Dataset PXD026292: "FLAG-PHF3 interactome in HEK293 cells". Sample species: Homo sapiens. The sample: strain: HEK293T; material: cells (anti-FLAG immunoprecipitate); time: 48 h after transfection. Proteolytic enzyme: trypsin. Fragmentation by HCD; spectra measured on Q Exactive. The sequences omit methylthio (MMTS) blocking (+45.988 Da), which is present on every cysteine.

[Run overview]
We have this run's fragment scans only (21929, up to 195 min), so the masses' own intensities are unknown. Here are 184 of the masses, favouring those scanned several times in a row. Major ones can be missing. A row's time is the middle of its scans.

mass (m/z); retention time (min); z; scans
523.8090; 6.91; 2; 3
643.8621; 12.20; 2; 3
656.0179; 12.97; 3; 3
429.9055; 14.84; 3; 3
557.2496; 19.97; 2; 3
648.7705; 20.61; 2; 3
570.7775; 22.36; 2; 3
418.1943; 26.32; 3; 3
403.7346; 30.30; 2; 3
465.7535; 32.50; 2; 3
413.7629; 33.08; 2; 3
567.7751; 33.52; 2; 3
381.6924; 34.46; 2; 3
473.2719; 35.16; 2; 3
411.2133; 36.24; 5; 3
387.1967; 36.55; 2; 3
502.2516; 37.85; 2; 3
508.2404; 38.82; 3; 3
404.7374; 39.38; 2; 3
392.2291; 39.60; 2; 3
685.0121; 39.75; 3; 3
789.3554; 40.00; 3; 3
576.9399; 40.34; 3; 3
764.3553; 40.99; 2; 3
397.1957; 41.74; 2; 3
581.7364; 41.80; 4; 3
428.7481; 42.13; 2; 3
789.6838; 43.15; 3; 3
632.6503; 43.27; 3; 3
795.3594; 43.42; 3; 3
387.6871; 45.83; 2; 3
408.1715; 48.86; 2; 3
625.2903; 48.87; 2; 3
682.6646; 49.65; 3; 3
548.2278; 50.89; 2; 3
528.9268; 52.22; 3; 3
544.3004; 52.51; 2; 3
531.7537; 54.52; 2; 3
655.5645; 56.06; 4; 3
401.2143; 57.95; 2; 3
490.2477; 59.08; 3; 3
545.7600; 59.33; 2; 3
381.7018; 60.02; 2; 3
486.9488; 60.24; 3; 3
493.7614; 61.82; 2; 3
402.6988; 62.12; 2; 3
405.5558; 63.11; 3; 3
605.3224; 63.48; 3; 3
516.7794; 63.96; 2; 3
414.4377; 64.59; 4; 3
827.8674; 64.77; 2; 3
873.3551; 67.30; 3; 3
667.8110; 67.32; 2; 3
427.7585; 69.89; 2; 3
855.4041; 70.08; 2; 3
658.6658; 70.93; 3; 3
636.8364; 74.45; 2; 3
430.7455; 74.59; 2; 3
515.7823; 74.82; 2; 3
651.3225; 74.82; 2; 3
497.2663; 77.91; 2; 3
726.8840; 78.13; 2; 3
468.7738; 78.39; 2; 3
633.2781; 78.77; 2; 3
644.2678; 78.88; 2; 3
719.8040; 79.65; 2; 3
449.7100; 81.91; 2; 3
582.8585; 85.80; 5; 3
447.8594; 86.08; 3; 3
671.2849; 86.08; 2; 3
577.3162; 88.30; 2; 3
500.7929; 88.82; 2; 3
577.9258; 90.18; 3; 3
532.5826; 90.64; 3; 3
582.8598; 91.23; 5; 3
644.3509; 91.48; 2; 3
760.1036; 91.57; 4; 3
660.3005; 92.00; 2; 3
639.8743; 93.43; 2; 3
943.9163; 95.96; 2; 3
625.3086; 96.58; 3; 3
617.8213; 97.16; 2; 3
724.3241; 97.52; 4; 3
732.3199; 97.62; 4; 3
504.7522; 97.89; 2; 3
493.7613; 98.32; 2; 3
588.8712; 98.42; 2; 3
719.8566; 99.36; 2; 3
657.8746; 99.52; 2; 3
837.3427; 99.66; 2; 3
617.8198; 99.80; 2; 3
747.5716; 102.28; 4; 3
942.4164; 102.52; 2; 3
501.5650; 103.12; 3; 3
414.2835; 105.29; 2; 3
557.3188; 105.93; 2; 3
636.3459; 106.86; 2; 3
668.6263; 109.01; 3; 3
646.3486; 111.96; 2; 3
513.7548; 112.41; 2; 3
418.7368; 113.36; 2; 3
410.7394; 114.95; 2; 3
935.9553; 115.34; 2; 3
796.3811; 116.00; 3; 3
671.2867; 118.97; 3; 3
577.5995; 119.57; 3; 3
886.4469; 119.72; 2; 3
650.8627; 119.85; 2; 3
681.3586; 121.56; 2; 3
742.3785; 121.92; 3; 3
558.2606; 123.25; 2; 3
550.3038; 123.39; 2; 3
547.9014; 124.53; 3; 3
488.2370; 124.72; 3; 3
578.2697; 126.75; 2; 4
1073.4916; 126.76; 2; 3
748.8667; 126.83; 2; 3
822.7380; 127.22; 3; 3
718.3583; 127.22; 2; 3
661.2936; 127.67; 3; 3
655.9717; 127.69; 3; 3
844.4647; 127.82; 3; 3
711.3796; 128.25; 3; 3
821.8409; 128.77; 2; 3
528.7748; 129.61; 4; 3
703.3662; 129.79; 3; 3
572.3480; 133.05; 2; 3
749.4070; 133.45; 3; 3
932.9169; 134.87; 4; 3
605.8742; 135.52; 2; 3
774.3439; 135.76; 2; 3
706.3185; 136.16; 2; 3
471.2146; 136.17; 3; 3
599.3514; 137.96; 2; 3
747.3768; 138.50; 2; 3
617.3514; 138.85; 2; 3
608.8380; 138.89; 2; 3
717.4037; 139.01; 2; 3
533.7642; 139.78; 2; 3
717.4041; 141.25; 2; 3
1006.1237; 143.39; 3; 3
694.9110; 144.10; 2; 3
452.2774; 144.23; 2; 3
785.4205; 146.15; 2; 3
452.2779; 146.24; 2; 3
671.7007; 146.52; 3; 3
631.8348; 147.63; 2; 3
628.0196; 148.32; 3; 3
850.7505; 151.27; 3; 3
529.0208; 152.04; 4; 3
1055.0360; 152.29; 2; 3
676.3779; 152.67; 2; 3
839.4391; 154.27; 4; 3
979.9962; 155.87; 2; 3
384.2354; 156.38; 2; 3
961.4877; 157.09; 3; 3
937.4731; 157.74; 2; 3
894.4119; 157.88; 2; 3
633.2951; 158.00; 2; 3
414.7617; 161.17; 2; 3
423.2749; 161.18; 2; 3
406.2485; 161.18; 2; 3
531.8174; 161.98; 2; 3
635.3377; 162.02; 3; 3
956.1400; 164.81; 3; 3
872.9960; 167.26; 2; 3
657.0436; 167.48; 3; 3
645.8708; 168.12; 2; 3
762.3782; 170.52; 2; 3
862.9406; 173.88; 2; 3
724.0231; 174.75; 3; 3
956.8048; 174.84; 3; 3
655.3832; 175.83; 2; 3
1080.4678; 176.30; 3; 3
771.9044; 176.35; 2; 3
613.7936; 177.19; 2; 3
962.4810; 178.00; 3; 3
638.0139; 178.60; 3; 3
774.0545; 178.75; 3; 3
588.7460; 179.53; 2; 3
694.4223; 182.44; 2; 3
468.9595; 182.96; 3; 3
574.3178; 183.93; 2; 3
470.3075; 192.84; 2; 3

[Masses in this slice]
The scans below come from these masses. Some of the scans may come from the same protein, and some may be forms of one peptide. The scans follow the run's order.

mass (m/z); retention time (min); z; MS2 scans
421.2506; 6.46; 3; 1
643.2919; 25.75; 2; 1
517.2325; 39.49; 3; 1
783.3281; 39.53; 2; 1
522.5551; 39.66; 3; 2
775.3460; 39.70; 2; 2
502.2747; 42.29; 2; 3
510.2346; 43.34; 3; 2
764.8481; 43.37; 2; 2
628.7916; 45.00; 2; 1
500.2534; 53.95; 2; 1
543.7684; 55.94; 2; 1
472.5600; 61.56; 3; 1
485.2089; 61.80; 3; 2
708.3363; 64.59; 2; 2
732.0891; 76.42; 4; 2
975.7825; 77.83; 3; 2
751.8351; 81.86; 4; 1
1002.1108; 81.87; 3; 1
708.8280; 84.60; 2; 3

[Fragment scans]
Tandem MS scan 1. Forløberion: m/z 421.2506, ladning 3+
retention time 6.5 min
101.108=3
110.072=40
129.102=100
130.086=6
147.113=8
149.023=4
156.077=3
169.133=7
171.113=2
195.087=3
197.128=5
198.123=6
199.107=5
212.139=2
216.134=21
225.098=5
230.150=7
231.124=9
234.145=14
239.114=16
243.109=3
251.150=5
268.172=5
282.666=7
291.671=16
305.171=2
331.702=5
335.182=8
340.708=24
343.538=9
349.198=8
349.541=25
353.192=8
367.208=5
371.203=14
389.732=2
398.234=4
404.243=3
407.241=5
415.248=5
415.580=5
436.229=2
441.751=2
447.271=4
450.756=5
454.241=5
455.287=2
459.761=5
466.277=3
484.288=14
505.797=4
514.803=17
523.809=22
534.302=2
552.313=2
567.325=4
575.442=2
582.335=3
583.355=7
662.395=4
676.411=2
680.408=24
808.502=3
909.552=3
Likeliest peptide: SKHTKPVIHSK - firm, 99%
From: PHD finger protein 3 (PHF3, Q92576)
Peaks accounted for: {"147.113": "y1", "234.145": "y2", "371.203": "y3", "484.288": "y4", "583.355": "y5", "680.408": "y6", "340.708": "y6^2", "808.502": "y7", "909.552": "y8", "523.809": "y9^2", "349.541": "y9^3", "216.134": "b2", "353.192": "b3", "454.241": "b4", "582.335": "b5", "291.671": "b5^2", "389.732": "b7^2", "514.803": "b9^2", "129.102": "y1-H2O", "130.086": "y1-NH3", "466.277": "y4-H2O", "662.395": "y6-H2O", "331.702": "y6-H2O^2", "198.123": "b2-H2O", "199.107": "b2-NH3", "335.182": "b3-H2O", "436.229": "b4-H2O", "282.666": "b5-H2O^2", "505.797": "b9-H2O^2", "415.248": "precursor-H2O^3", "169.133": "int PV-CO", "197.128": "int PV", "212.139": "int TK-H2O", "225.098": "int HS", "230.150": "int TK", "239.114": "int HT", "251.150": "int IH", "349.198": "int KHT-H2O", "367.208": "int KHT", "447.271": "int PVIH", "534.302": "int PVIHS", "101.108": "K immonium", "110.072": "H immonium", "415.580": "precursor-H2O^3 isotope"}

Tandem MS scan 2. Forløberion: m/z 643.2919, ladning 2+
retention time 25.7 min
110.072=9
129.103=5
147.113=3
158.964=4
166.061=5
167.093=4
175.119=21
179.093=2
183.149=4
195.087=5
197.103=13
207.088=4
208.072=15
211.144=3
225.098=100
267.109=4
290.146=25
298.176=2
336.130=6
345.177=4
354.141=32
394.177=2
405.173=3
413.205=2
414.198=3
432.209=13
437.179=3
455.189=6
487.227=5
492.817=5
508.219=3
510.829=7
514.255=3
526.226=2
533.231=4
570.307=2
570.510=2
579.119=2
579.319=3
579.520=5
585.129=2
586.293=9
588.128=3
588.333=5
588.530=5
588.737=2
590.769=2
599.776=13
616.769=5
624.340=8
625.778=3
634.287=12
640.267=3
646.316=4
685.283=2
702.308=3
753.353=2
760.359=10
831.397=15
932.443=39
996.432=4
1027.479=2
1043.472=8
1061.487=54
Likeliest peptide: SHETANLQDDR - firm, 99%
From: PHD finger protein 3 (PHF3, Q92576)
Peaks accounted for: {"175.119": "y1", "290.146": "y2", "405.173": "y3", "533.231": "y4", "646.316": "y5", "760.359": "y6", "831.397": "y7", "932.443": "y8", "1061.487": "y9", "599.776": "y10^2", "225.098": "b2", "354.141": "b3", "455.189": "b4", "526.226": "b5", "640.267": "b6", "753.353": "b7", "996.432": "b9", "1043.472": "y9-H2O", "590.769": "y10-H2O^2", "207.088": "b2-H2O", "336.130": "b3-H2O", "437.179": "b4-H2O", "508.219": "b5-H2O", "432.209": "b8-H2O^2", "197.103": "a2", "634.287": "precursor-H2O^2", "267.109": "int HE", "110.072": "H immonium"}

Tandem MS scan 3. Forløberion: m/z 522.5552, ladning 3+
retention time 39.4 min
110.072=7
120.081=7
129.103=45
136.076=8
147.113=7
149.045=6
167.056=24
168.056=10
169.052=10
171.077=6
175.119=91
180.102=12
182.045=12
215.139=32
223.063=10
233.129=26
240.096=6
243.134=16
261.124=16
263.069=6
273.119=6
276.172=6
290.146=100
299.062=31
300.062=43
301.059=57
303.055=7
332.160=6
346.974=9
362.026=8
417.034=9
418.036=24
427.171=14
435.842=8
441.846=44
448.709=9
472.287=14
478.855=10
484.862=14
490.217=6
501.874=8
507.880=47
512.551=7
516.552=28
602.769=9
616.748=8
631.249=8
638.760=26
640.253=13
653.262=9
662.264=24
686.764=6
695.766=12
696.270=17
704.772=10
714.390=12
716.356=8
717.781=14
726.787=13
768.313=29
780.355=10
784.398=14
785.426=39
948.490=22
Likeliest peptide: none found

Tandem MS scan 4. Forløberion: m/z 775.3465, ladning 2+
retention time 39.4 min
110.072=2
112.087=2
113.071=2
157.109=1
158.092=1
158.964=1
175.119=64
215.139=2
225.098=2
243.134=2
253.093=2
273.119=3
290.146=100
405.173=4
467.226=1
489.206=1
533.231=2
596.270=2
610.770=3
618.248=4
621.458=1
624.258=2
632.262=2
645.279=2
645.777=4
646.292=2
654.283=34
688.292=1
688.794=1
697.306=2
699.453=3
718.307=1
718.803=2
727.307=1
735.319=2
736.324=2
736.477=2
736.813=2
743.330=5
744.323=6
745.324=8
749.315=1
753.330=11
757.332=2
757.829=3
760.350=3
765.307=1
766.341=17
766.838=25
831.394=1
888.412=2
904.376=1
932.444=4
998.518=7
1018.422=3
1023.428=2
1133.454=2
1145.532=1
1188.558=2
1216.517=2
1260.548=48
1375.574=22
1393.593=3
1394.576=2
Against scan 2, the neutral mass is about 264.11 Da heavier. The peaks in common include that scan's y1, y2, y3, y4, y7 and y8. Moved by the same mass: scan 2's b3 to 618.248 (b5 here), b6 to 904.376 (b8 here), b9 to 1260.548 (b11 here).
Likeliest peptide: IESHETANLQDDR, carrying a sodium ion in place of a proton (+21.982 Da) at an undetermined site - good, 90%
From: PHD finger protein 3 (PHF3, Q92576)
Peaks accounted for: {"175.119": "y1", "290.146": "y2", "405.173": "y3", "533.231": "y4", "831.394": "y7", "932.444": "y8", "610.770": "y10^2", "654.283": "y11^2", "718.803": "y12^2", "243.134": "b2", "467.226": "b4", "618.248": "b5", "904.376": "b8", "1260.548": "b11", "1375.574": "b12", "688.292": "b12^2", "157.109": "y1-H2O", "158.092": "y1-NH3", "273.119": "y2-NH3", "743.330": "y6-NH3", "645.279": "y11-H2O^2", "215.139": "a2", "766.341": "precursor-H2O^2", "766.838": "precursor-NH3^2", "225.098": "int SH", "110.072": "H immonium", "112.087": "R-NH3 immonium", "688.794": "b12^2 isotope"}

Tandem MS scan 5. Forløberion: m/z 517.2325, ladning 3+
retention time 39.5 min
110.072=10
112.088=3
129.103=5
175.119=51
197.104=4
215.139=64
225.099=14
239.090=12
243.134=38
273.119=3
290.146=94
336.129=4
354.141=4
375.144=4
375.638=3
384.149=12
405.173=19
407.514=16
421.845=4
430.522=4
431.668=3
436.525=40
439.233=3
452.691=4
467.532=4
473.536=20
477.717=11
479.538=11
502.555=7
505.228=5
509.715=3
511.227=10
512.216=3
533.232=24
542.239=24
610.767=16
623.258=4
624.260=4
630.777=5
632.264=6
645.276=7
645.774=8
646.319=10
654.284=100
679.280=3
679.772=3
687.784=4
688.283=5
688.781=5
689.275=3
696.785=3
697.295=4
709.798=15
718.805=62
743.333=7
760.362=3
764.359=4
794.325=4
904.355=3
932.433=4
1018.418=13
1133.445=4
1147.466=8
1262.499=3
Same neutral mass as scan 4, at another charge and at about the same time. The peaks in common include that scan's b2, y1, y2, y3, y4, y10^2, y11^2 and y12^2.
Likeliest peptide: IESHETANLQDDR plus a sodium ion in place of a proton (+21.982 Da), site not determined - good, 90%
From: PHD finger protein 3 (PHF3, Q92576)
Peaks accounted for: {"175.119": "y1", "290.146": "y2", "405.173": "y3", "533.232": "y4", "646.319": "y5", "760.362": "y6", "542.239": "y9^2", "610.767": "y10^2", "407.514": "y10^3", "654.284": "y11^2", "436.525": "y11^3", "718.805": "y12^2", "479.538": "y12^3", "243.134": "b2", "452.691": "b8^2", "630.777": "b11^2", "273.119": "y2-NH3", "743.333": "y6-NH3", "645.276": "y11-H2O^2", "645.774": "y11-NH3^2", "709.798": "y12-H2O^2", "679.280": "b12-H2O^2", "679.772": "b12-NH3^2", "215.139": "a2", "511.227": "precursor-H2O^3", "197.104": "int SH-CO", "225.099": "int SH", "336.129": "int ESH-H2O", "354.141": "int ESH", "110.072": "H immonium", "112.088": "R-NH3 immonium"}

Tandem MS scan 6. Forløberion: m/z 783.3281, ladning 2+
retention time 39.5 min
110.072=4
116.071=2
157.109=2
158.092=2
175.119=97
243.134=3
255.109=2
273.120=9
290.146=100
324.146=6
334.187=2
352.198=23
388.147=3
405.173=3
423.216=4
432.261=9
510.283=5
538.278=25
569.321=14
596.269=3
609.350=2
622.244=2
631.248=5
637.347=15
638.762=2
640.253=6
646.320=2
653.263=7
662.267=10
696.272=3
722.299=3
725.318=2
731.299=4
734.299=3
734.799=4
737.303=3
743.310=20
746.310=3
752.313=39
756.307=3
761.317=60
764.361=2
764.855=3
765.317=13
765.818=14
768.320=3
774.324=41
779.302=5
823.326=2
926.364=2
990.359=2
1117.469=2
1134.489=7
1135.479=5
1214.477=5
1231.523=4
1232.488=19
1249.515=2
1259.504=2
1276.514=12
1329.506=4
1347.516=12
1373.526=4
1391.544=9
Likeliest peptide: IESHETANLQDDR plus a calcium ion in place of two protons (+37.947 Da), site not determined - speculative, 35%
From: PHD finger protein 3 (PHF3, Q92576), if the peptide is right
Peaks accounted for: {"175.119": "y1", "290.146": "y2", "405.173": "y3", "646.320": "y5", "662.267": "y11^2", "243.134": "b2", "1276.514": "b11", "638.762": "b11^2", "1391.544": "b12", "696.272": "b12^2", "157.109": "y1-H2O", "158.092": "y1-NH3", "273.120": "y2-NH3", "388.147": "y3-NH3", "653.263": "y11-H2O^2", "1373.526": "b12-H2O", "774.324": "precursor-H2O^2", "110.072": "H immonium"}

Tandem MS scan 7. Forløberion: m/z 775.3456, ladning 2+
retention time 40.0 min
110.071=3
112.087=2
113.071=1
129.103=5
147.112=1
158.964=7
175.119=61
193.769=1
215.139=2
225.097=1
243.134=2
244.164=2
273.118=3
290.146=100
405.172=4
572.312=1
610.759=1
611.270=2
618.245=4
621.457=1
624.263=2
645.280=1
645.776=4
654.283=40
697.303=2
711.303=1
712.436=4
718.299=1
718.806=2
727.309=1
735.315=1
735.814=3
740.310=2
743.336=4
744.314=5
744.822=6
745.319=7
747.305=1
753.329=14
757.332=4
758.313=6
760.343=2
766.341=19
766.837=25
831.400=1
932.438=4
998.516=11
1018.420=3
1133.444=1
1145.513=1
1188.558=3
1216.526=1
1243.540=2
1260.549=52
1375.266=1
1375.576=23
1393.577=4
Likeliest peptide: none found

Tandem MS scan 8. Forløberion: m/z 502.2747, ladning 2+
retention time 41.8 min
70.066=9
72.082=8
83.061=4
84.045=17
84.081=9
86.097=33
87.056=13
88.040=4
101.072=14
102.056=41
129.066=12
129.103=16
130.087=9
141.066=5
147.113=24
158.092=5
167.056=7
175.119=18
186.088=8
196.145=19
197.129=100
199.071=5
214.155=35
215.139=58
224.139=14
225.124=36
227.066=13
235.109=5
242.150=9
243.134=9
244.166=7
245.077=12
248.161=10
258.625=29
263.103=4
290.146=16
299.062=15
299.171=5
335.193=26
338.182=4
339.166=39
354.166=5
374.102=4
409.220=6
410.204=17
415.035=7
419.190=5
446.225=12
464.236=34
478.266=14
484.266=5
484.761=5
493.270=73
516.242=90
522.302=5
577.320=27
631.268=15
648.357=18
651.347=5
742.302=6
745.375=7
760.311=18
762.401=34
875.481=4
Likeliest peptide: QLNAIESTK - firm, 99%
From: PHD finger protein 3 (PHF3, Q92576)
Peaks accounted for: {"147.113": "y1", "248.161": "y2", "335.193": "y3", "464.236": "y4", "577.320": "y5", "648.357": "y6", "762.401": "y7", "875.481": "y8", "242.150": "b2", "129.103": "y1-H2O", "130.087": "y1-NH3", "446.225": "y4-H2O", "745.375": "y7-NH3", "224.139": "b2-H2O", "225.124": "b2-NH3", "338.182": "b3-H2O", "339.166": "b3-NH3", "409.220": "b4-H2O", "410.204": "b4-NH3", "522.302": "b5-H2O", "651.347": "b6-H2O", "101.072": "a1", "214.155": "a2", "493.270": "precursor-H2O^2", "158.092": "int NA-CO", "186.088": "int NA", "299.171": "int LNA", "84.045": "E-H2O immonium", "84.081": "K-NH3 immonium", "86.097": "L/I immonium", "87.056": "N immonium", "102.056": "E immonium"}
Probable second peptide in the scan: EIEDPEDR [z=2] - y1 175.119, b2 243.134, y2 290.146, y3 419.190, y4 516.242, y5 631.268, y6 760.311

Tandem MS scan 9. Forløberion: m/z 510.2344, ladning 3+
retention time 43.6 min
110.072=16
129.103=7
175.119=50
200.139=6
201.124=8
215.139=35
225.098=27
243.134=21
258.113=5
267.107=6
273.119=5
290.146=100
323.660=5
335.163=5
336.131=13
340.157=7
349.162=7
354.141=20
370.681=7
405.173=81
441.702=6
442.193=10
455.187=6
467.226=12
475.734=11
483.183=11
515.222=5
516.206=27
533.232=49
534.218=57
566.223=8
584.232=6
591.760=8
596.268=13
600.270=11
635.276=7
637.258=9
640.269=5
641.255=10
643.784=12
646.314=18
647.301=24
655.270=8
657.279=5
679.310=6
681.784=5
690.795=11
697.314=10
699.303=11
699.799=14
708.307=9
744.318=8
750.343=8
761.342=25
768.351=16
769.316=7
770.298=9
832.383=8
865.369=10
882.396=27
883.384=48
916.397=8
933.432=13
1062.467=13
Relative to scan 5, this peptide measures about 20.99 Da lighter. Recurring here: that scan's b2, y1, y2, y3, y4 and y5. Moved by the same mass, divided by the ion's charge: that scan's b8^2 to 442.193, y10^2 to 600.270, y11^2 to 643.784, y12^2 to 708.307.
Likeliest peptide: IESHETAN[+0.9840]LQDDR - fair, 65%; alternatively IESHETANLQ[+0.9840]DDR - speculative, 15%
Too few site-determining ions to place the modification firmly.
From: PHD finger protein 3 (PHF3, Q92576)
Peaks accounted for (first sequence): {"175.119": "y1", "290.146": "y2", "405.173": "y3", "533.232": "y4", "646.314": "y5", "323.660": "y5^2", "761.342": "y6", "832.383": "y7", "933.432": "y8", "1062.467": "y9", "600.270": "y10^2", "643.784": "y11^2", "708.307": "y12^2", "243.134": "b2", "467.226": "b4", "596.268": "b5", "697.314": "b6", "349.162": "b6^2", "768.351": "b7", "883.384": "b8", "442.193": "b8^2", "273.119": "y2-NH3", "515.222": "y4-H2O", "516.206": "y4-NH3", "258.113": "y4-H2O^2", "744.318": "y6-NH3", "916.397": "y8-NH3", "591.760": "y10-NH3^2", "635.276": "y11-NH3^2", "699.303": "y12-H2O^2", "699.799": "y12-NH3^2", "679.310": "b6-H2O", "340.157": "b6-H2O^2", "750.343": "b7-H2O", "865.369": "b8-H2O", "215.139": "a2", "225.098": "int SH", "267.107": "int HE", "336.131": "int ESH-H2O", "354.141": "int ESH", "455.187": "int SHET", "483.183": "int ESHE", "110.072": "H immonium"}

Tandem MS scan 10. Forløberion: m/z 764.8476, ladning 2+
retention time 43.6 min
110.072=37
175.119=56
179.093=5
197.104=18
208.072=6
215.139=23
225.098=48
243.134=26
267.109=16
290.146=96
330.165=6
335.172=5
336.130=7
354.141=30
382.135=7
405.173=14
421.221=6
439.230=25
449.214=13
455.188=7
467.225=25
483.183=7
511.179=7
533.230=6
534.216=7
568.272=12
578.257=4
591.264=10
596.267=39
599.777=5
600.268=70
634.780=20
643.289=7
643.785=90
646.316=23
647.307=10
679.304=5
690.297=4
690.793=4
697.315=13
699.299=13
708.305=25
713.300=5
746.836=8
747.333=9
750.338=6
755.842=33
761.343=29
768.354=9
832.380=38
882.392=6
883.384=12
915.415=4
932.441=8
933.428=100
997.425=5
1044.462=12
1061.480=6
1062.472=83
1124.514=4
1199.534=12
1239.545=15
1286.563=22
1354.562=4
Relative to scan 5, this peptide measures about 21.00 Da lighter. Shared peaks include scan 5's b2, y1, y2, y3, y4 and y5. Moved by the same mass, divided by the ion's charge: that scan's y10^2 to 600.268, y11^2 to 643.785, y12^2 to 708.305.
Likeliest peptide: IESHETAN[+0.9840]LQDDR - fair, 80%; alternatively IESHETANLQ[+0.9840]DDR - speculative, 15%
Too few site-determining ions to place the modification firmly.
From: PHD finger protein 3 (PHF3, Q92576)
Peaks accounted for (first sequence): {"175.119": "y1", "290.146": "y2", "405.173": "y3", "533.230": "y4", "646.316": "y5", "761.343": "y6", "832.380": "y7", "933.428": "y8", "1062.472": "y9", "1199.534": "y10", "600.268": "y10^2", "1286.563": "y11", "643.785": "y11^2", "708.305": "y12^2", "243.134": "b2", "330.165": "b3", "467.225": "b4", "596.267": "b5", "697.315": "b6", "768.354": "b7", "883.384": "b8", "1124.514": "b10", "1239.545": "b11", "915.415": "y8-H2O", "1044.462": "y9-H2O", "591.264": "y10-H2O^2", "634.780": "y11-H2O^2", "699.299": "y12-H2O^2", "449.214": "b4-H2O", "578.257": "b5-H2O", "679.304": "b6-H2O", "750.338": "b7-H2O", "215.139": "a2", "439.230": "a4", "568.272": "a5", "755.842": "precursor-H2O^2", "197.104": "int SH-CO", "225.098": "int SH", "267.109": "int HE", "336.130": "int ESH-H2O", "354.141": "int ESH", "455.188": "int SHET", "483.183": "int ESHE", "110.072": "H immonium"}

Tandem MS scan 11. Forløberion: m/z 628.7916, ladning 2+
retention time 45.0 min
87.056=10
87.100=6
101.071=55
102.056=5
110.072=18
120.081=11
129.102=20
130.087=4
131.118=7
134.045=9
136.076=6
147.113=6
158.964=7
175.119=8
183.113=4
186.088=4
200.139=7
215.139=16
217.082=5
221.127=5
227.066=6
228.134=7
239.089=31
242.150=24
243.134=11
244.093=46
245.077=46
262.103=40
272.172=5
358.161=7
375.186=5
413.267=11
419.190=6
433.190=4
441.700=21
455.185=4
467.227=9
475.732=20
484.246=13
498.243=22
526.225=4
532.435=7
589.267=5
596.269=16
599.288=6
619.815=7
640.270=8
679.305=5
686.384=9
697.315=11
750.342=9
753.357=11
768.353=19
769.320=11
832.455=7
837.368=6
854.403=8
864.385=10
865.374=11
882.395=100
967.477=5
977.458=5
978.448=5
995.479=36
Likeliest peptide: IESHETANLQD - firm, 99%
From: PHD finger protein 3 (PHF3, Q92576)
Peaks accounted for: {"134.045": "y1", "262.103": "y2", "375.186": "y3", "243.134": "b2", "467.227": "b4", "596.269": "b5", "697.315": "b6", "768.353": "b7", "882.395": "b8", "441.700": "b8^2", "995.479": "b9", "498.243": "b9^2", "244.093": "y2-H2O", "245.077": "y2-NH3", "358.161": "y3-NH3", "679.305": "b6-H2O", "750.342": "b7-H2O", "864.385": "b8-H2O", "865.374": "b8-NH3", "433.190": "b8-NH3^2", "978.448": "b9-NH3", "215.139": "a2", "854.403": "a8", "186.088": "int AN", "200.139": "int NL-CO", "217.082": "int ES", "228.134": "int NL", "242.150": "int LQ", "455.185": "int SHET", "87.056": "N immonium", "101.071": "Q immonium", "102.056": "E immonium", "110.072": "H immonium"}

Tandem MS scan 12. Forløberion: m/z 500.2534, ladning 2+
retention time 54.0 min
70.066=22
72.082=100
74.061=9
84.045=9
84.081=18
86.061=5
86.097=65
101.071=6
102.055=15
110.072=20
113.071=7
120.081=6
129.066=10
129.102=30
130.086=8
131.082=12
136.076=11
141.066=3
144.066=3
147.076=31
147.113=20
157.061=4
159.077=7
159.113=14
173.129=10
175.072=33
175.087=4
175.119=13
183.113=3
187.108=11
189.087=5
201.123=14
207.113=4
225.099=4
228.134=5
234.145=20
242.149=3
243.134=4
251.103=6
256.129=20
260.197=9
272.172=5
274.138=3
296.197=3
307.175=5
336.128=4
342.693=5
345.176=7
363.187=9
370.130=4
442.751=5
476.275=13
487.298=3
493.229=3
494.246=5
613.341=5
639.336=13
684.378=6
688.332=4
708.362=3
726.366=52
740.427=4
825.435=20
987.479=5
Likeliest peptide: SSVSYLESK - firm, 99%
From: PHD finger protein 3 (PHF3, Q92576)
Peaks accounted for: {"147.113": "y1", "234.145": "y2", "363.187": "y3", "476.275": "y4", "639.336": "y5", "726.366": "y6", "825.435": "y7", "175.072": "b2", "274.138": "b3", "129.102": "y1-H2O", "130.086": "y1-NH3", "345.176": "y3-H2O", "708.362": "y6-H2O", "157.061": "b2-H2O", "256.129": "b3-H2O", "147.076": "a2", "159.113": "int SV-CO", "187.108": "int SV", "243.134": "int LE", "251.103": "int SY", "493.229": "int SYLE", "72.082": "V immonium", "84.045": "E-H2O immonium", "84.081": "K-NH3 immonium", "86.097": "L/I immonium", "102.055": "E immonium", "136.076": "Y immonium"}

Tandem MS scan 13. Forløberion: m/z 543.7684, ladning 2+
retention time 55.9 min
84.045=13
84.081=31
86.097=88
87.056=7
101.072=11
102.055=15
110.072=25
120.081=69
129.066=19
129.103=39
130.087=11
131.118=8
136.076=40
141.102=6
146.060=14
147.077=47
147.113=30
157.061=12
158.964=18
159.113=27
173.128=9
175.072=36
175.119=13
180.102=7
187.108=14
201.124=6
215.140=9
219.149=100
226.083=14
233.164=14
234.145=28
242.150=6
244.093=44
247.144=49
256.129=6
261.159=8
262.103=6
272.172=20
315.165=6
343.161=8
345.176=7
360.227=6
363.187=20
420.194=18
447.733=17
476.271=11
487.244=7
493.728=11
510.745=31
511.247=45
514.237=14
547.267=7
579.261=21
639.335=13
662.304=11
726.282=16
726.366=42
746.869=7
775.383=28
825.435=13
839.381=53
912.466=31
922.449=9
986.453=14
Relative to scan 12, the neutral mass is about 87.03 Da heavier. Shared peaks include that scan's b2, y1, y2, y3, y4, y5, y6 and y7.
Likeliest peptide: SSSVSYLESK - firm, 99%
From: PHD finger protein 3 (PHF3, Q92576)
Peaks accounted for: {"147.113": "y1", "234.145": "y2", "363.187": "y3", "476.271": "y4", "639.335": "y5", "726.366": "y6", "825.435": "y7", "912.466": "y8", "175.072": "b2", "262.103": "b3", "129.103": "y1-H2O", "130.087": "y1-NH3", "345.176": "y3-H2O", "447.733": "y8-H2O^2", "157.061": "b2-H2O", "244.093": "b3-H2O", "343.161": "b4-H2O", "147.077": "a2", "84.045": "E-H2O immonium", "84.081": "K-NH3 immonium", "86.097": "L/I immonium", "102.055": "E immonium", "136.076": "Y immonium"}

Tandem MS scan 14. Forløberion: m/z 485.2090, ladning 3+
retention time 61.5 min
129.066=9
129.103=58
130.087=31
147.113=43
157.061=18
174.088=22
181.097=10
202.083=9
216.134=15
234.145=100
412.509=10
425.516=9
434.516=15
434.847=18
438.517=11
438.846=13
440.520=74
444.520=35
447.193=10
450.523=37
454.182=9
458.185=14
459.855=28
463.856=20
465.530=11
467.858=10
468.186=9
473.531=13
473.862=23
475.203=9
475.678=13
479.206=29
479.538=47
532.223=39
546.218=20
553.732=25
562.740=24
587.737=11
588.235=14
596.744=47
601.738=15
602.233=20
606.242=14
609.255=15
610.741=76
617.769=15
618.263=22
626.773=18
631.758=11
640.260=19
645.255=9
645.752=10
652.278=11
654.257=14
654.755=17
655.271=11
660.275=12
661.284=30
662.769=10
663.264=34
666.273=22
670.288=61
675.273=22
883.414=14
Likeliest peptide: NSQSSSVSYLESK, carrying a calcium ion in place of two protons (+37.947 Da) at an undetermined site - tentative, 40%
From: PHD finger protein 3 (PHF3, Q92576), if the peptide is right
Peaks accounted for: {"147.113": "y1", "234.145": "y2", "562.740": "y10^2", "626.773": "y11^2", "670.288": "y12^2", "447.193": "y12^3", "202.083": "b2", "129.103": "y1-H2O", "130.087": "y1-NH3", "216.134": "y2-H2O", "553.732": "y10-H2O^2", "617.769": "y11-H2O^2", "618.263": "y11-NH3^2", "661.284": "y12-H2O^2", "174.088": "a2", "479.206": "precursor-H2O^3", "479.538": "precursor-NH3^3"}

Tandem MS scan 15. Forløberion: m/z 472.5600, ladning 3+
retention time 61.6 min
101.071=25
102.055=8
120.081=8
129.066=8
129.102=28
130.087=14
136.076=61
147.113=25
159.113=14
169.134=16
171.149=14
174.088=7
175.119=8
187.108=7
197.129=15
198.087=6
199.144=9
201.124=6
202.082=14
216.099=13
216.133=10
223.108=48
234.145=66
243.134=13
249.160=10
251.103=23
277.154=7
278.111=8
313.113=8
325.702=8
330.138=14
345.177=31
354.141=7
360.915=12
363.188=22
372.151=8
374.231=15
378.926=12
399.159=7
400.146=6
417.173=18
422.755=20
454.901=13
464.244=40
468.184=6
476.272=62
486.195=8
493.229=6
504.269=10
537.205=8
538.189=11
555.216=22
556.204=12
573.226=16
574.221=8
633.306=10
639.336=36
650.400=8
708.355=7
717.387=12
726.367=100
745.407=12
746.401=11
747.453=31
Against scan 13, this peptide measures about 329.14 Da heavier. Recurring here: scan 13's y1, y2, y3, y4, y5 and y6.
Likeliest peptide: NSQSSSVSYLESK - firm, 99%
From: PHD finger protein 3 (PHF3, Q92576)
Peaks accounted for: {"147.113": "y1", "234.145": "y2", "363.188": "y3", "476.272": "y4", "639.336": "y5", "726.367": "y6", "202.082": "b2", "330.138": "b3", "417.173": "b4", "129.102": "y1-H2O", "130.087": "y1-NH3", "216.133": "y2-H2O", "345.177": "y3-H2O", "708.355": "y6-H2O", "313.113": "b3-NH3", "399.159": "b4-H2O", "400.146": "b4-NH3", "486.195": "b5-H2O", "573.226": "b6-H2O", "174.088": "a2", "159.113": "int SV-CO", "187.108": "int SV", "198.087": "int SQ-H2O", "216.099": "int SQ", "223.108": "int SY-CO", "243.134": "int LE", "249.160": "int YL-CO", "251.103": "int SY", "277.154": "int YL", "493.229": "int SYLE", "101.071": "Q immonium", "102.055": "E immonium", "136.076": "Y immonium"}

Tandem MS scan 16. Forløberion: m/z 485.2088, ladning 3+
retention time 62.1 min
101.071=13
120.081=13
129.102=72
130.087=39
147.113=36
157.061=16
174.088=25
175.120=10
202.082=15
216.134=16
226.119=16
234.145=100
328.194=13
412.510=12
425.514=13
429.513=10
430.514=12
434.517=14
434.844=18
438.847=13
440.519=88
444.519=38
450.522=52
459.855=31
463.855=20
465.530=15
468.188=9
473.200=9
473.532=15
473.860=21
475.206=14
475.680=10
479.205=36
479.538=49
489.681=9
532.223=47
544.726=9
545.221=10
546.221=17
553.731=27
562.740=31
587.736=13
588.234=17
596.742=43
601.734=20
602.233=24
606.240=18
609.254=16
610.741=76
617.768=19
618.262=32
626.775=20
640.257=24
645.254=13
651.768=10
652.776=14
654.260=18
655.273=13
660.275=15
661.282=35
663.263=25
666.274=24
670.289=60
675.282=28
Likeliest peptide: NSQSSSVSYLESK and a calcium ion in place of two protons (+37.947 Da), position not fixed by the fragments - tentative, 40%
From: PHD finger protein 3 (PHF3, Q92576), if the peptide is right
Peaks accounted for: {"147.113": "y1", "234.145": "y2", "562.740": "y10^2", "626.775": "y11^2", "670.289": "y12^2", "202.082": "b2", "129.102": "y1-H2O", "130.087": "y1-NH3", "216.134": "y2-H2O", "617.768": "y11-H2O^2", "618.262": "y11-NH3^2", "661.282": "y12-H2O^2", "174.088": "a2", "479.205": "precursor-H2O^3", "479.538": "precursor-NH3^3", "101.071": "Q immonium"}

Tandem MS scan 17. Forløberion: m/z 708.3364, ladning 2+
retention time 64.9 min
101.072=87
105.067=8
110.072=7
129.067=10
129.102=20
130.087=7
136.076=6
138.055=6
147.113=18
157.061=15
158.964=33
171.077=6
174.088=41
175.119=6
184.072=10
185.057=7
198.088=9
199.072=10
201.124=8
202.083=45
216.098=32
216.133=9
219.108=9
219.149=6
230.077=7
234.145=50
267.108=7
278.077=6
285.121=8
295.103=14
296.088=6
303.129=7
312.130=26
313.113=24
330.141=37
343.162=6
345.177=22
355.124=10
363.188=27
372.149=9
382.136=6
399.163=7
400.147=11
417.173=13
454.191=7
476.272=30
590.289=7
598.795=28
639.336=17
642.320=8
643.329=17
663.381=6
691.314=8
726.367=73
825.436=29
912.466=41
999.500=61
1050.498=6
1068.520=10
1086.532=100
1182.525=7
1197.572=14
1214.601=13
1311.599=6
The same neutral mass as scan 15, in a different charge state, but 3 min later. The peaks in common include scan 15's b3, b4, y1, y2, y3, y4, y5 and y6.
Likeliest peptide: NSQSSSVSYLESK - firm, 99%
From: PHD finger protein 3 (PHF3, Q92576)
Peaks accounted for: {"147.113": "y1", "234.145": "y2", "363.188": "y3", "476.272": "y4", "639.336": "y5", "726.367": "y6", "825.436": "y7", "912.466": "y8", "999.500": "y9", "1086.532": "y10", "1214.601": "y11", "202.083": "b2", "330.141": "b3", "417.173": "b4", "1182.525": "b11", "129.102": "y1-H2O", "130.087": "y1-NH3", "216.133": "y2-H2O", "345.177": "y3-H2O", "1068.520": "y10-H2O", "1197.572": "y11-NH3", "598.795": "y11-H2O^2", "184.072": "b2-H2O", "185.057": "b2-NH3", "312.130": "b3-H2O", "313.113": "b3-NH3", "399.163": "b4-H2O", "400.147": "b4-NH3", "174.088": "a2", "198.088": "int SQ-H2O", "216.098": "int SQ", "285.121": "int SQS-H2O", "303.129": "int SQS", "101.072": "Q immonium", "136.076": "Y immonium"}

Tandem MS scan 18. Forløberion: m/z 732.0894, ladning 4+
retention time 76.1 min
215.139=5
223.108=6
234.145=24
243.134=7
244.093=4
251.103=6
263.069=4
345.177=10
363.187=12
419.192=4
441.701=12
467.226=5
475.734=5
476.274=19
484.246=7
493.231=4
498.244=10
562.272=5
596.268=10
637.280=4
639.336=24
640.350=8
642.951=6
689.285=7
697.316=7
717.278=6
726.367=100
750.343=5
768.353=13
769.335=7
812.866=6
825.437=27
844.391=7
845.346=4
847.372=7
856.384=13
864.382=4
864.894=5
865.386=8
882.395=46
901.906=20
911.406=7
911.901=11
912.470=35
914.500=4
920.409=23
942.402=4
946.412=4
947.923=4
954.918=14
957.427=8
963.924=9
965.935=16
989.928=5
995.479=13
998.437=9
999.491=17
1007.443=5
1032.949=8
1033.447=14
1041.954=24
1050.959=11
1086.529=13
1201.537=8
Against scan 17, the neutral mass is about 1509.67 Da heavier. The peaks in common include scan 17's y3, y4, y5, y6, y7, y8, y9 and y10.
Likeliest peptide: IESHETANLQDDRN[+0.9840]SQSSSVSYLESK - good, 95%
From: PHD finger protein 3 (PHF3, Q92576)
Peaks accounted for: {"234.145": "y2", "363.187": "y3", "476.274": "y4", "639.336": "y5", "726.367": "y6", "825.437": "y7", "912.470": "y8", "999.491": "y9", "1086.529": "y10", "844.391": "y15^2", "901.906": "y16^2", "965.935": "y17^2", "243.134": "b2", "467.226": "b4", "596.268": "b5", "697.316": "b6", "768.353": "b7", "882.395": "b8", "441.701": "b8^2", "995.479": "b9", "498.244": "b9^2", "562.272": "b10^2", "812.866": "b14^2", "856.384": "b15^2", "920.409": "b16^2", "963.924": "b17^2", "642.951": "b17^3", "1007.443": "b18^2", "1050.959": "b19^2", "345.177": "y3-H2O", "957.427": "y17-NH3^2", "750.343": "b7-H2O", "864.382": "b8-H2O", "847.372": "b15-H2O^2", "911.406": "b16-H2O^2", "911.901": "b16-NH3^2", "954.918": "b17-H2O^2", "998.437": "b18-H2O^2", "1041.954": "b19-H2O^2", "215.139": "a2", "223.108": "int SY-CO", "244.093": "int QD", "251.103": "int SY", "493.231": "int SYLE"}

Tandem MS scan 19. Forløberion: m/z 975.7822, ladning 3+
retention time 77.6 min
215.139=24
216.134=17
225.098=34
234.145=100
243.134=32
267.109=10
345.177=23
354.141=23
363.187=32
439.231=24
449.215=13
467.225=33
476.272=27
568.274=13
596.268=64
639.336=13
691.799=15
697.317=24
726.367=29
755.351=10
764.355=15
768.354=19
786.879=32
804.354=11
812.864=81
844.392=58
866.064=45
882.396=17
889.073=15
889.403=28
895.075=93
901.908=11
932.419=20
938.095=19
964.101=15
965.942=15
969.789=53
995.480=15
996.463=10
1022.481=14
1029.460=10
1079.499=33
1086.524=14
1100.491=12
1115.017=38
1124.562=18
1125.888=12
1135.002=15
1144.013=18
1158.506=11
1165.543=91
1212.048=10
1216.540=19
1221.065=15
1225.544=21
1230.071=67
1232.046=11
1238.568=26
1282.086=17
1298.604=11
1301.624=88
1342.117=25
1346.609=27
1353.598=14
The same neutral mass as scan 18, in a different charge state. Shared peaks include scan 18's y3, y4, y5, y6, y10, y15^2, y16^2 and y17^2.
Likeliest peptide: IESHETANLQDDRN[+0.9840]SQSSSVSYLESK - good, 95%
From: PHD finger protein 3 (PHF3, Q92576)
Peaks accounted for: {"234.145": "y2", "363.187": "y3", "476.272": "y4", "639.336": "y5", "726.367": "y6", "1086.524": "y10", "1301.624": "y12", "786.879": "y14^2", "844.392": "y15^2", "901.908": "y16^2", "965.942": "y17^2", "1022.481": "y18^2", "1079.499": "y19^2", "1115.017": "y20^2", "1165.543": "y21^2", "1230.071": "y22^2", "1298.604": "y23^2", "866.064": "y23^3", "1342.117": "y24^2", "895.075": "y24^3", "938.095": "y25^3", "243.134": "b2", "467.225": "b4", "596.268": "b5", "697.317": "b6", "768.354": "b7", "882.396": "b8", "995.480": "b9", "1238.568": "b11", "1353.598": "b12", "755.351": "b13^2", "812.864": "b14^2", "1100.491": "b20^2", "1144.013": "b21^2", "1225.544": "b22^2", "1282.086": "b23^2", "1346.609": "b24^2", "216.134": "y2-H2O", "345.177": "y3-H2O", "1221.065": "y22-H2O^2", "449.215": "b4-H2O", "804.354": "b14-NH3^2", "1135.002": "b21-H2O^2", "1216.540": "b22-H2O^2", "215.139": "a2", "439.231": "a4", "568.274": "a5", "969.789": "precursor-H2O^3", "225.098": "int SH", "267.109": "int HE", "354.141": "int ESH"}

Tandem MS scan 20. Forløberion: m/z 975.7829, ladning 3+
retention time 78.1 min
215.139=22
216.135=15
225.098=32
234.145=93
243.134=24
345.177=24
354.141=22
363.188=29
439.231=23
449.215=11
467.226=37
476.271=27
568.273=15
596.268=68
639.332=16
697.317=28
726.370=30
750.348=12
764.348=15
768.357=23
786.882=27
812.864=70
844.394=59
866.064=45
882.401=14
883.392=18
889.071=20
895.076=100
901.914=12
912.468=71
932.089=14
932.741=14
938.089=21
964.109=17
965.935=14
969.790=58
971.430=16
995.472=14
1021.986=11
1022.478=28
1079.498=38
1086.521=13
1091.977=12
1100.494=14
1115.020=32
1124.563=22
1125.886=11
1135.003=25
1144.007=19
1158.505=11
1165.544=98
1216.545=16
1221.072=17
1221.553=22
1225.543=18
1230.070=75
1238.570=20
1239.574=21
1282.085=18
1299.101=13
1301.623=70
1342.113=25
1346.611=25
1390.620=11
The same neutral mass as scan 18, at another charge, but 2 min later. Recurring here: scan 18's y4, y5, y6, y8, y10, y15^2, y16^2 and y17^2.
Likeliest peptide: IESHETANLQDDRN[+0.9840]SQSSSVSYLESK - good, 95%
From: PHD finger protein 3 (PHF3, Q92576)
Peaks accounted for: {"234.145": "y2", "363.188": "y3", "476.271": "y4", "639.332": "y5", "726.370": "y6", "912.468": "y8", "1086.521": "y10", "1301.623": "y12", "786.882": "y14^2", "844.394": "y15^2", "901.914": "y16^2", "965.935": "y17^2", "1022.478": "y18^2", "1079.498": "y19^2", "1115.020": "y20^2", "1165.544": "y21^2", "1230.070": "y22^2", "866.064": "y23^3", "1342.113": "y24^2", "895.076": "y24^3", "938.089": "y25^3", "243.134": "b2", "467.226": "b4", "596.268": "b5", "697.317": "b6", "768.357": "b7", "882.401": "b8", "995.472": "b9", "1238.570": "b11", "812.864": "b14^2", "1100.494": "b20^2", "1144.007": "b21^2", "1225.543": "b22^2", "1282.085": "b23^2", "1346.611": "b24^2", "216.135": "y2-H2O", "345.177": "y3-H2O", "1221.072": "y22-H2O^2", "449.215": "b4-H2O", "750.348": "b7-H2O", "1221.553": "b11-NH3", "1091.977": "b20-NH3^2", "1135.003": "b21-H2O^2", "1216.545": "b22-H2O^2", "215.139": "a2", "439.231": "a4", "568.273": "a5", "969.790": "precursor-H2O^3", "225.098": "int SH", "354.141": "int ESH", "1239.574": "b11 isotope"}

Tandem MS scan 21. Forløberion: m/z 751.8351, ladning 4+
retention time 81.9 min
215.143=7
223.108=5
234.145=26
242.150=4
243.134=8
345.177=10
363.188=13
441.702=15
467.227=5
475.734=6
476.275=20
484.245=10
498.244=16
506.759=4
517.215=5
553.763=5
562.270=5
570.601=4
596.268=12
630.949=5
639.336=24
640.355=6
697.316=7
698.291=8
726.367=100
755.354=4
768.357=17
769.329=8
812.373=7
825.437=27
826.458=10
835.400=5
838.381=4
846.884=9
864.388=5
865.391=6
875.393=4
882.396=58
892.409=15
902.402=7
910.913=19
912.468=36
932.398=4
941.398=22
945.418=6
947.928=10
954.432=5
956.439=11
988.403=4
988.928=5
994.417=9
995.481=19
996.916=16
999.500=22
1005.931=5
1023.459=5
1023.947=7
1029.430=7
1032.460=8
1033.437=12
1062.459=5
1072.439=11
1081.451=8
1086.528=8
Against scan 18, this peptide measures about 78.98 Da heavier. Recurring here: scan 18's y3, y4, y5, y6, y7, y8, y9 and y10. Moved by the same mass, divided by the ion's charge: scan 18's y16^2 to 941.398.
Likeliest peptide: IESHETANLQDDRNS[+79.9663]QSSSVSYLESK - firm, 98%
From: PHD finger protein 3 (PHF3, Q92576)
Peaks accounted for: {"234.145": "y2", "363.188": "y3", "476.275": "y4", "639.336": "y5", "726.367": "y6", "825.437": "y7", "912.468": "y8", "999.500": "y9", "1086.528": "y10", "941.398": "y16^2", "243.134": "b2", "467.227": "b4", "596.268": "b5", "697.316": "b6", "768.357": "b7", "882.396": "b8", "441.702": "b8^2", "995.481": "b9", "498.244": "b9^2", "562.270": "b10^2", "755.354": "b13^2", "812.373": "b14^2", "698.291": "b18^3", "345.177": "y3-H2O", "892.409": "y16-H3PO4^2", "932.398": "y16-H2O^2", "956.439": "y17-H3PO4^2", "996.916": "y17-NH3^2", "864.388": "b8-H2O", "553.763": "b10-NH3^2", "846.884": "b15-H3PO4^2", "910.913": "b16-H3PO4^2", "954.432": "b17-H3PO4^2", "994.417": "b17-H2O^2", "1081.451": "b19-H2O^2", "242.150": "int LQ"}

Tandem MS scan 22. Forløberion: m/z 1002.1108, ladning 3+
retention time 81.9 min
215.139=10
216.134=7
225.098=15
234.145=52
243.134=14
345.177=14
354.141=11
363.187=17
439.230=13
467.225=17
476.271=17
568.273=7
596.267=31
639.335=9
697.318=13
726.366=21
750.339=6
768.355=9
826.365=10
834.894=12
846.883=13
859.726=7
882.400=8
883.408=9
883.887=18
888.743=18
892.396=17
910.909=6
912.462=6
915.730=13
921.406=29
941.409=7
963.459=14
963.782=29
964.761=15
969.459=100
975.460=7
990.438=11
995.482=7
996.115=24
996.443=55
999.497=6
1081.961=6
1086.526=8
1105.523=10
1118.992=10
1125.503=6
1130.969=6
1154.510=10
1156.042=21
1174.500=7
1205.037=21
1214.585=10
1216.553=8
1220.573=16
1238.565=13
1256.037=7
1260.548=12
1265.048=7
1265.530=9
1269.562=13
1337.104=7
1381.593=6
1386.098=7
Same neutral mass as scan 21, in a different charge state and at about the same time. Shared peaks include that scan's y3, y4, y5, y6, y8, y9, y10 and y16^2.
Likeliest peptide: IESHETANLQDDRNS[+79.9663]QSSSVSYLESK - good, 95%
From: PHD finger protein 3 (PHF3, Q92576)
Peaks accounted for: {"234.145": "y2", "363.187": "y3", "476.271": "y4", "639.335": "y5", "726.366": "y6", "912.462": "y8", "999.497": "y9", "1086.526": "y10", "1214.585": "y11", "1381.593": "y12", "826.365": "y14^2", "883.887": "y15^2", "941.409": "y16^2", "1118.992": "y19^2", "1154.510": "y20^2", "1205.037": "y21^2", "1269.562": "y22^2", "892.396": "y23^3", "921.406": "y24^3", "243.134": "b2", "467.225": "b4", "596.267": "b5", "697.318": "b6", "768.355": "b7", "882.400": "b8", "995.482": "b9", "1238.565": "b11", "1265.048": "b22^2", "1386.098": "b24^2", "216.134": "y2-H2O", "345.177": "y3-H2O", "834.894": "y15-H3PO4^2", "1156.042": "y21-H3PO4^2", "1260.548": "y22-H2O^2", "750.339": "b7-H2O", "1105.523": "b10-H2O", "846.883": "b15-H3PO4^2", "910.909": "b16-H3PO4^2", "1130.969": "b20-H2O^2", "1174.500": "b21-H2O^2", "1256.037": "b22-H2O^2", "1337.104": "b24-H3PO4^2", "215.139": "a2", "439.230": "a4", "568.273": "a5", "969.459": "precursor-H3PO4^3", "996.115": "precursor-H2O^3", "996.443": "precursor-NH3^3", "225.098": "int SH", "354.141": "int ESH"}

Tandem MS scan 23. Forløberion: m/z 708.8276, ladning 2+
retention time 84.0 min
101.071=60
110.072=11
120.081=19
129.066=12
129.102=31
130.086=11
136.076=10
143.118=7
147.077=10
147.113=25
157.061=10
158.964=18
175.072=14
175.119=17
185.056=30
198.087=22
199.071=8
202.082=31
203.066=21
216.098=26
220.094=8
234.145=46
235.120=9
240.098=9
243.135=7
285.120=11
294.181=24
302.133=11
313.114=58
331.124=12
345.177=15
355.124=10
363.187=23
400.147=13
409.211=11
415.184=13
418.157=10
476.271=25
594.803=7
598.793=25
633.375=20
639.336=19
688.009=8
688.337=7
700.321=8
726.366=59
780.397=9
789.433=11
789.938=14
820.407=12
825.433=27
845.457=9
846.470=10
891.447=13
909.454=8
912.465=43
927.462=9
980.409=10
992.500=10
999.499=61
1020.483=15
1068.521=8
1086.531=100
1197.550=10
Compared with scan 17, the neutral mass is about 0.98 Da heavier. The peaks in common include that scan's y3, y4, y5, y6, y7, y8, y9 and y10. Moved by the same mass: scan 17's b2 to 203.066, b3 to 331.124, b4 to 418.157.
Likeliest peptide: N[+0.9840]SQSSSVSYLESK - firm, 98%
From: PHD finger protein 3 (PHF3, Q92576)
Peaks accounted for: {"147.113": "y1", "234.145": "y2", "363.187": "y3", "476.271": "y4", "639.336": "y5", "726.366": "y6", "825.433": "y7", "912.465": "y8", "999.499": "y9", "1086.531": "y10", "203.066": "b2", "331.124": "b3", "418.157": "b4", "129.102": "y1-H2O", "130.086": "y1-NH3", "345.177": "y3-H2O", "1068.521": "y10-H2O", "598.793": "y11-H2O^2", "185.056": "b2-H2O", "313.114": "b3-H2O", "400.147": "b4-H2O", "175.072": "a2", "700.321": "precursor-NH3^2", "198.087": "int SQ-H2O", "216.098": "int SQ", "243.135": "int LE", "101.071": "Q immonium", "136.076": "Y immonium"}

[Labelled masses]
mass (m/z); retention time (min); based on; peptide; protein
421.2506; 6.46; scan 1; SKHTKPVIHSK; PHF3
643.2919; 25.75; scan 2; SHETANLQDDR; PHF3
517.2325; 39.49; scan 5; IESHETANLQDDR + a sodium ion in place of a proton (+21.982 Da) (site open); PHF3
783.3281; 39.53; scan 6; IESHETANLQDDR, carrying a calcium ion in place of two protons (+37.947 Da) at an undetermined site (only a guess); PHF3, if the peptide is right
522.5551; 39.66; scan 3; unknown; -
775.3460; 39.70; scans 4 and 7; IESHETANLQDDR with a sodium ion in place of a proton (+21.982 Da); the site is not settled; PHF3
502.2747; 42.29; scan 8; QLNAIESTK; PHF3
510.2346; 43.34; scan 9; IESHETAN[+0.9840]LQDDR (site uncertain); PHF3
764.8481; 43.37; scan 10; IESHETAN[+0.9840]LQDDR (site uncertain); PHF3
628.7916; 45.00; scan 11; IESHETANLQD; PHF3
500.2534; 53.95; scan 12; SSVSYLESK; PHF3
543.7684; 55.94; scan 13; SSSVSYLESK; PHF3
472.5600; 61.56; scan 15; NSQSSSVSYLESK; PHF3
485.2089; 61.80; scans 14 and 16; NSQSSSVSYLESK with a calcium ion in place of two protons (+37.947 Da) (unlocalised) (only a guess); PHF3, if the peptide is right
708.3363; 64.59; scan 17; NSQSSSVSYLESK; PHF3
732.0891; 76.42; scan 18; IESHETANLQDDRN[+0.9840]SQSSSVSYLESK; PHF3
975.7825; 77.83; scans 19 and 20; IESHETANLQDDRN[+0.9840]SQSSSVSYLESK; PHF3
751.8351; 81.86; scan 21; IESHETANLQDDRNS[+79.9663]QSSSVSYLESK; PHF3
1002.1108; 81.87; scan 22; IESHETANLQDDRNS[+79.9663]QSSSVSYLESK; PHF3
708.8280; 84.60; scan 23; N[+0.9840]SQSSSVSYLESK; PHF3

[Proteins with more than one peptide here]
- Scans 1, 2, 4, 5, 8, 9, 10, 11, 12, 13, 15, 17, 18, 19, 20, 21, 22 and 23: 9 peptides of PHD finger protein 3 (PHF3, Q92576). These scans cover residues 450-484 and 488-498 of its 2039 residues. Scans 6, 14 and 16 may belong here too.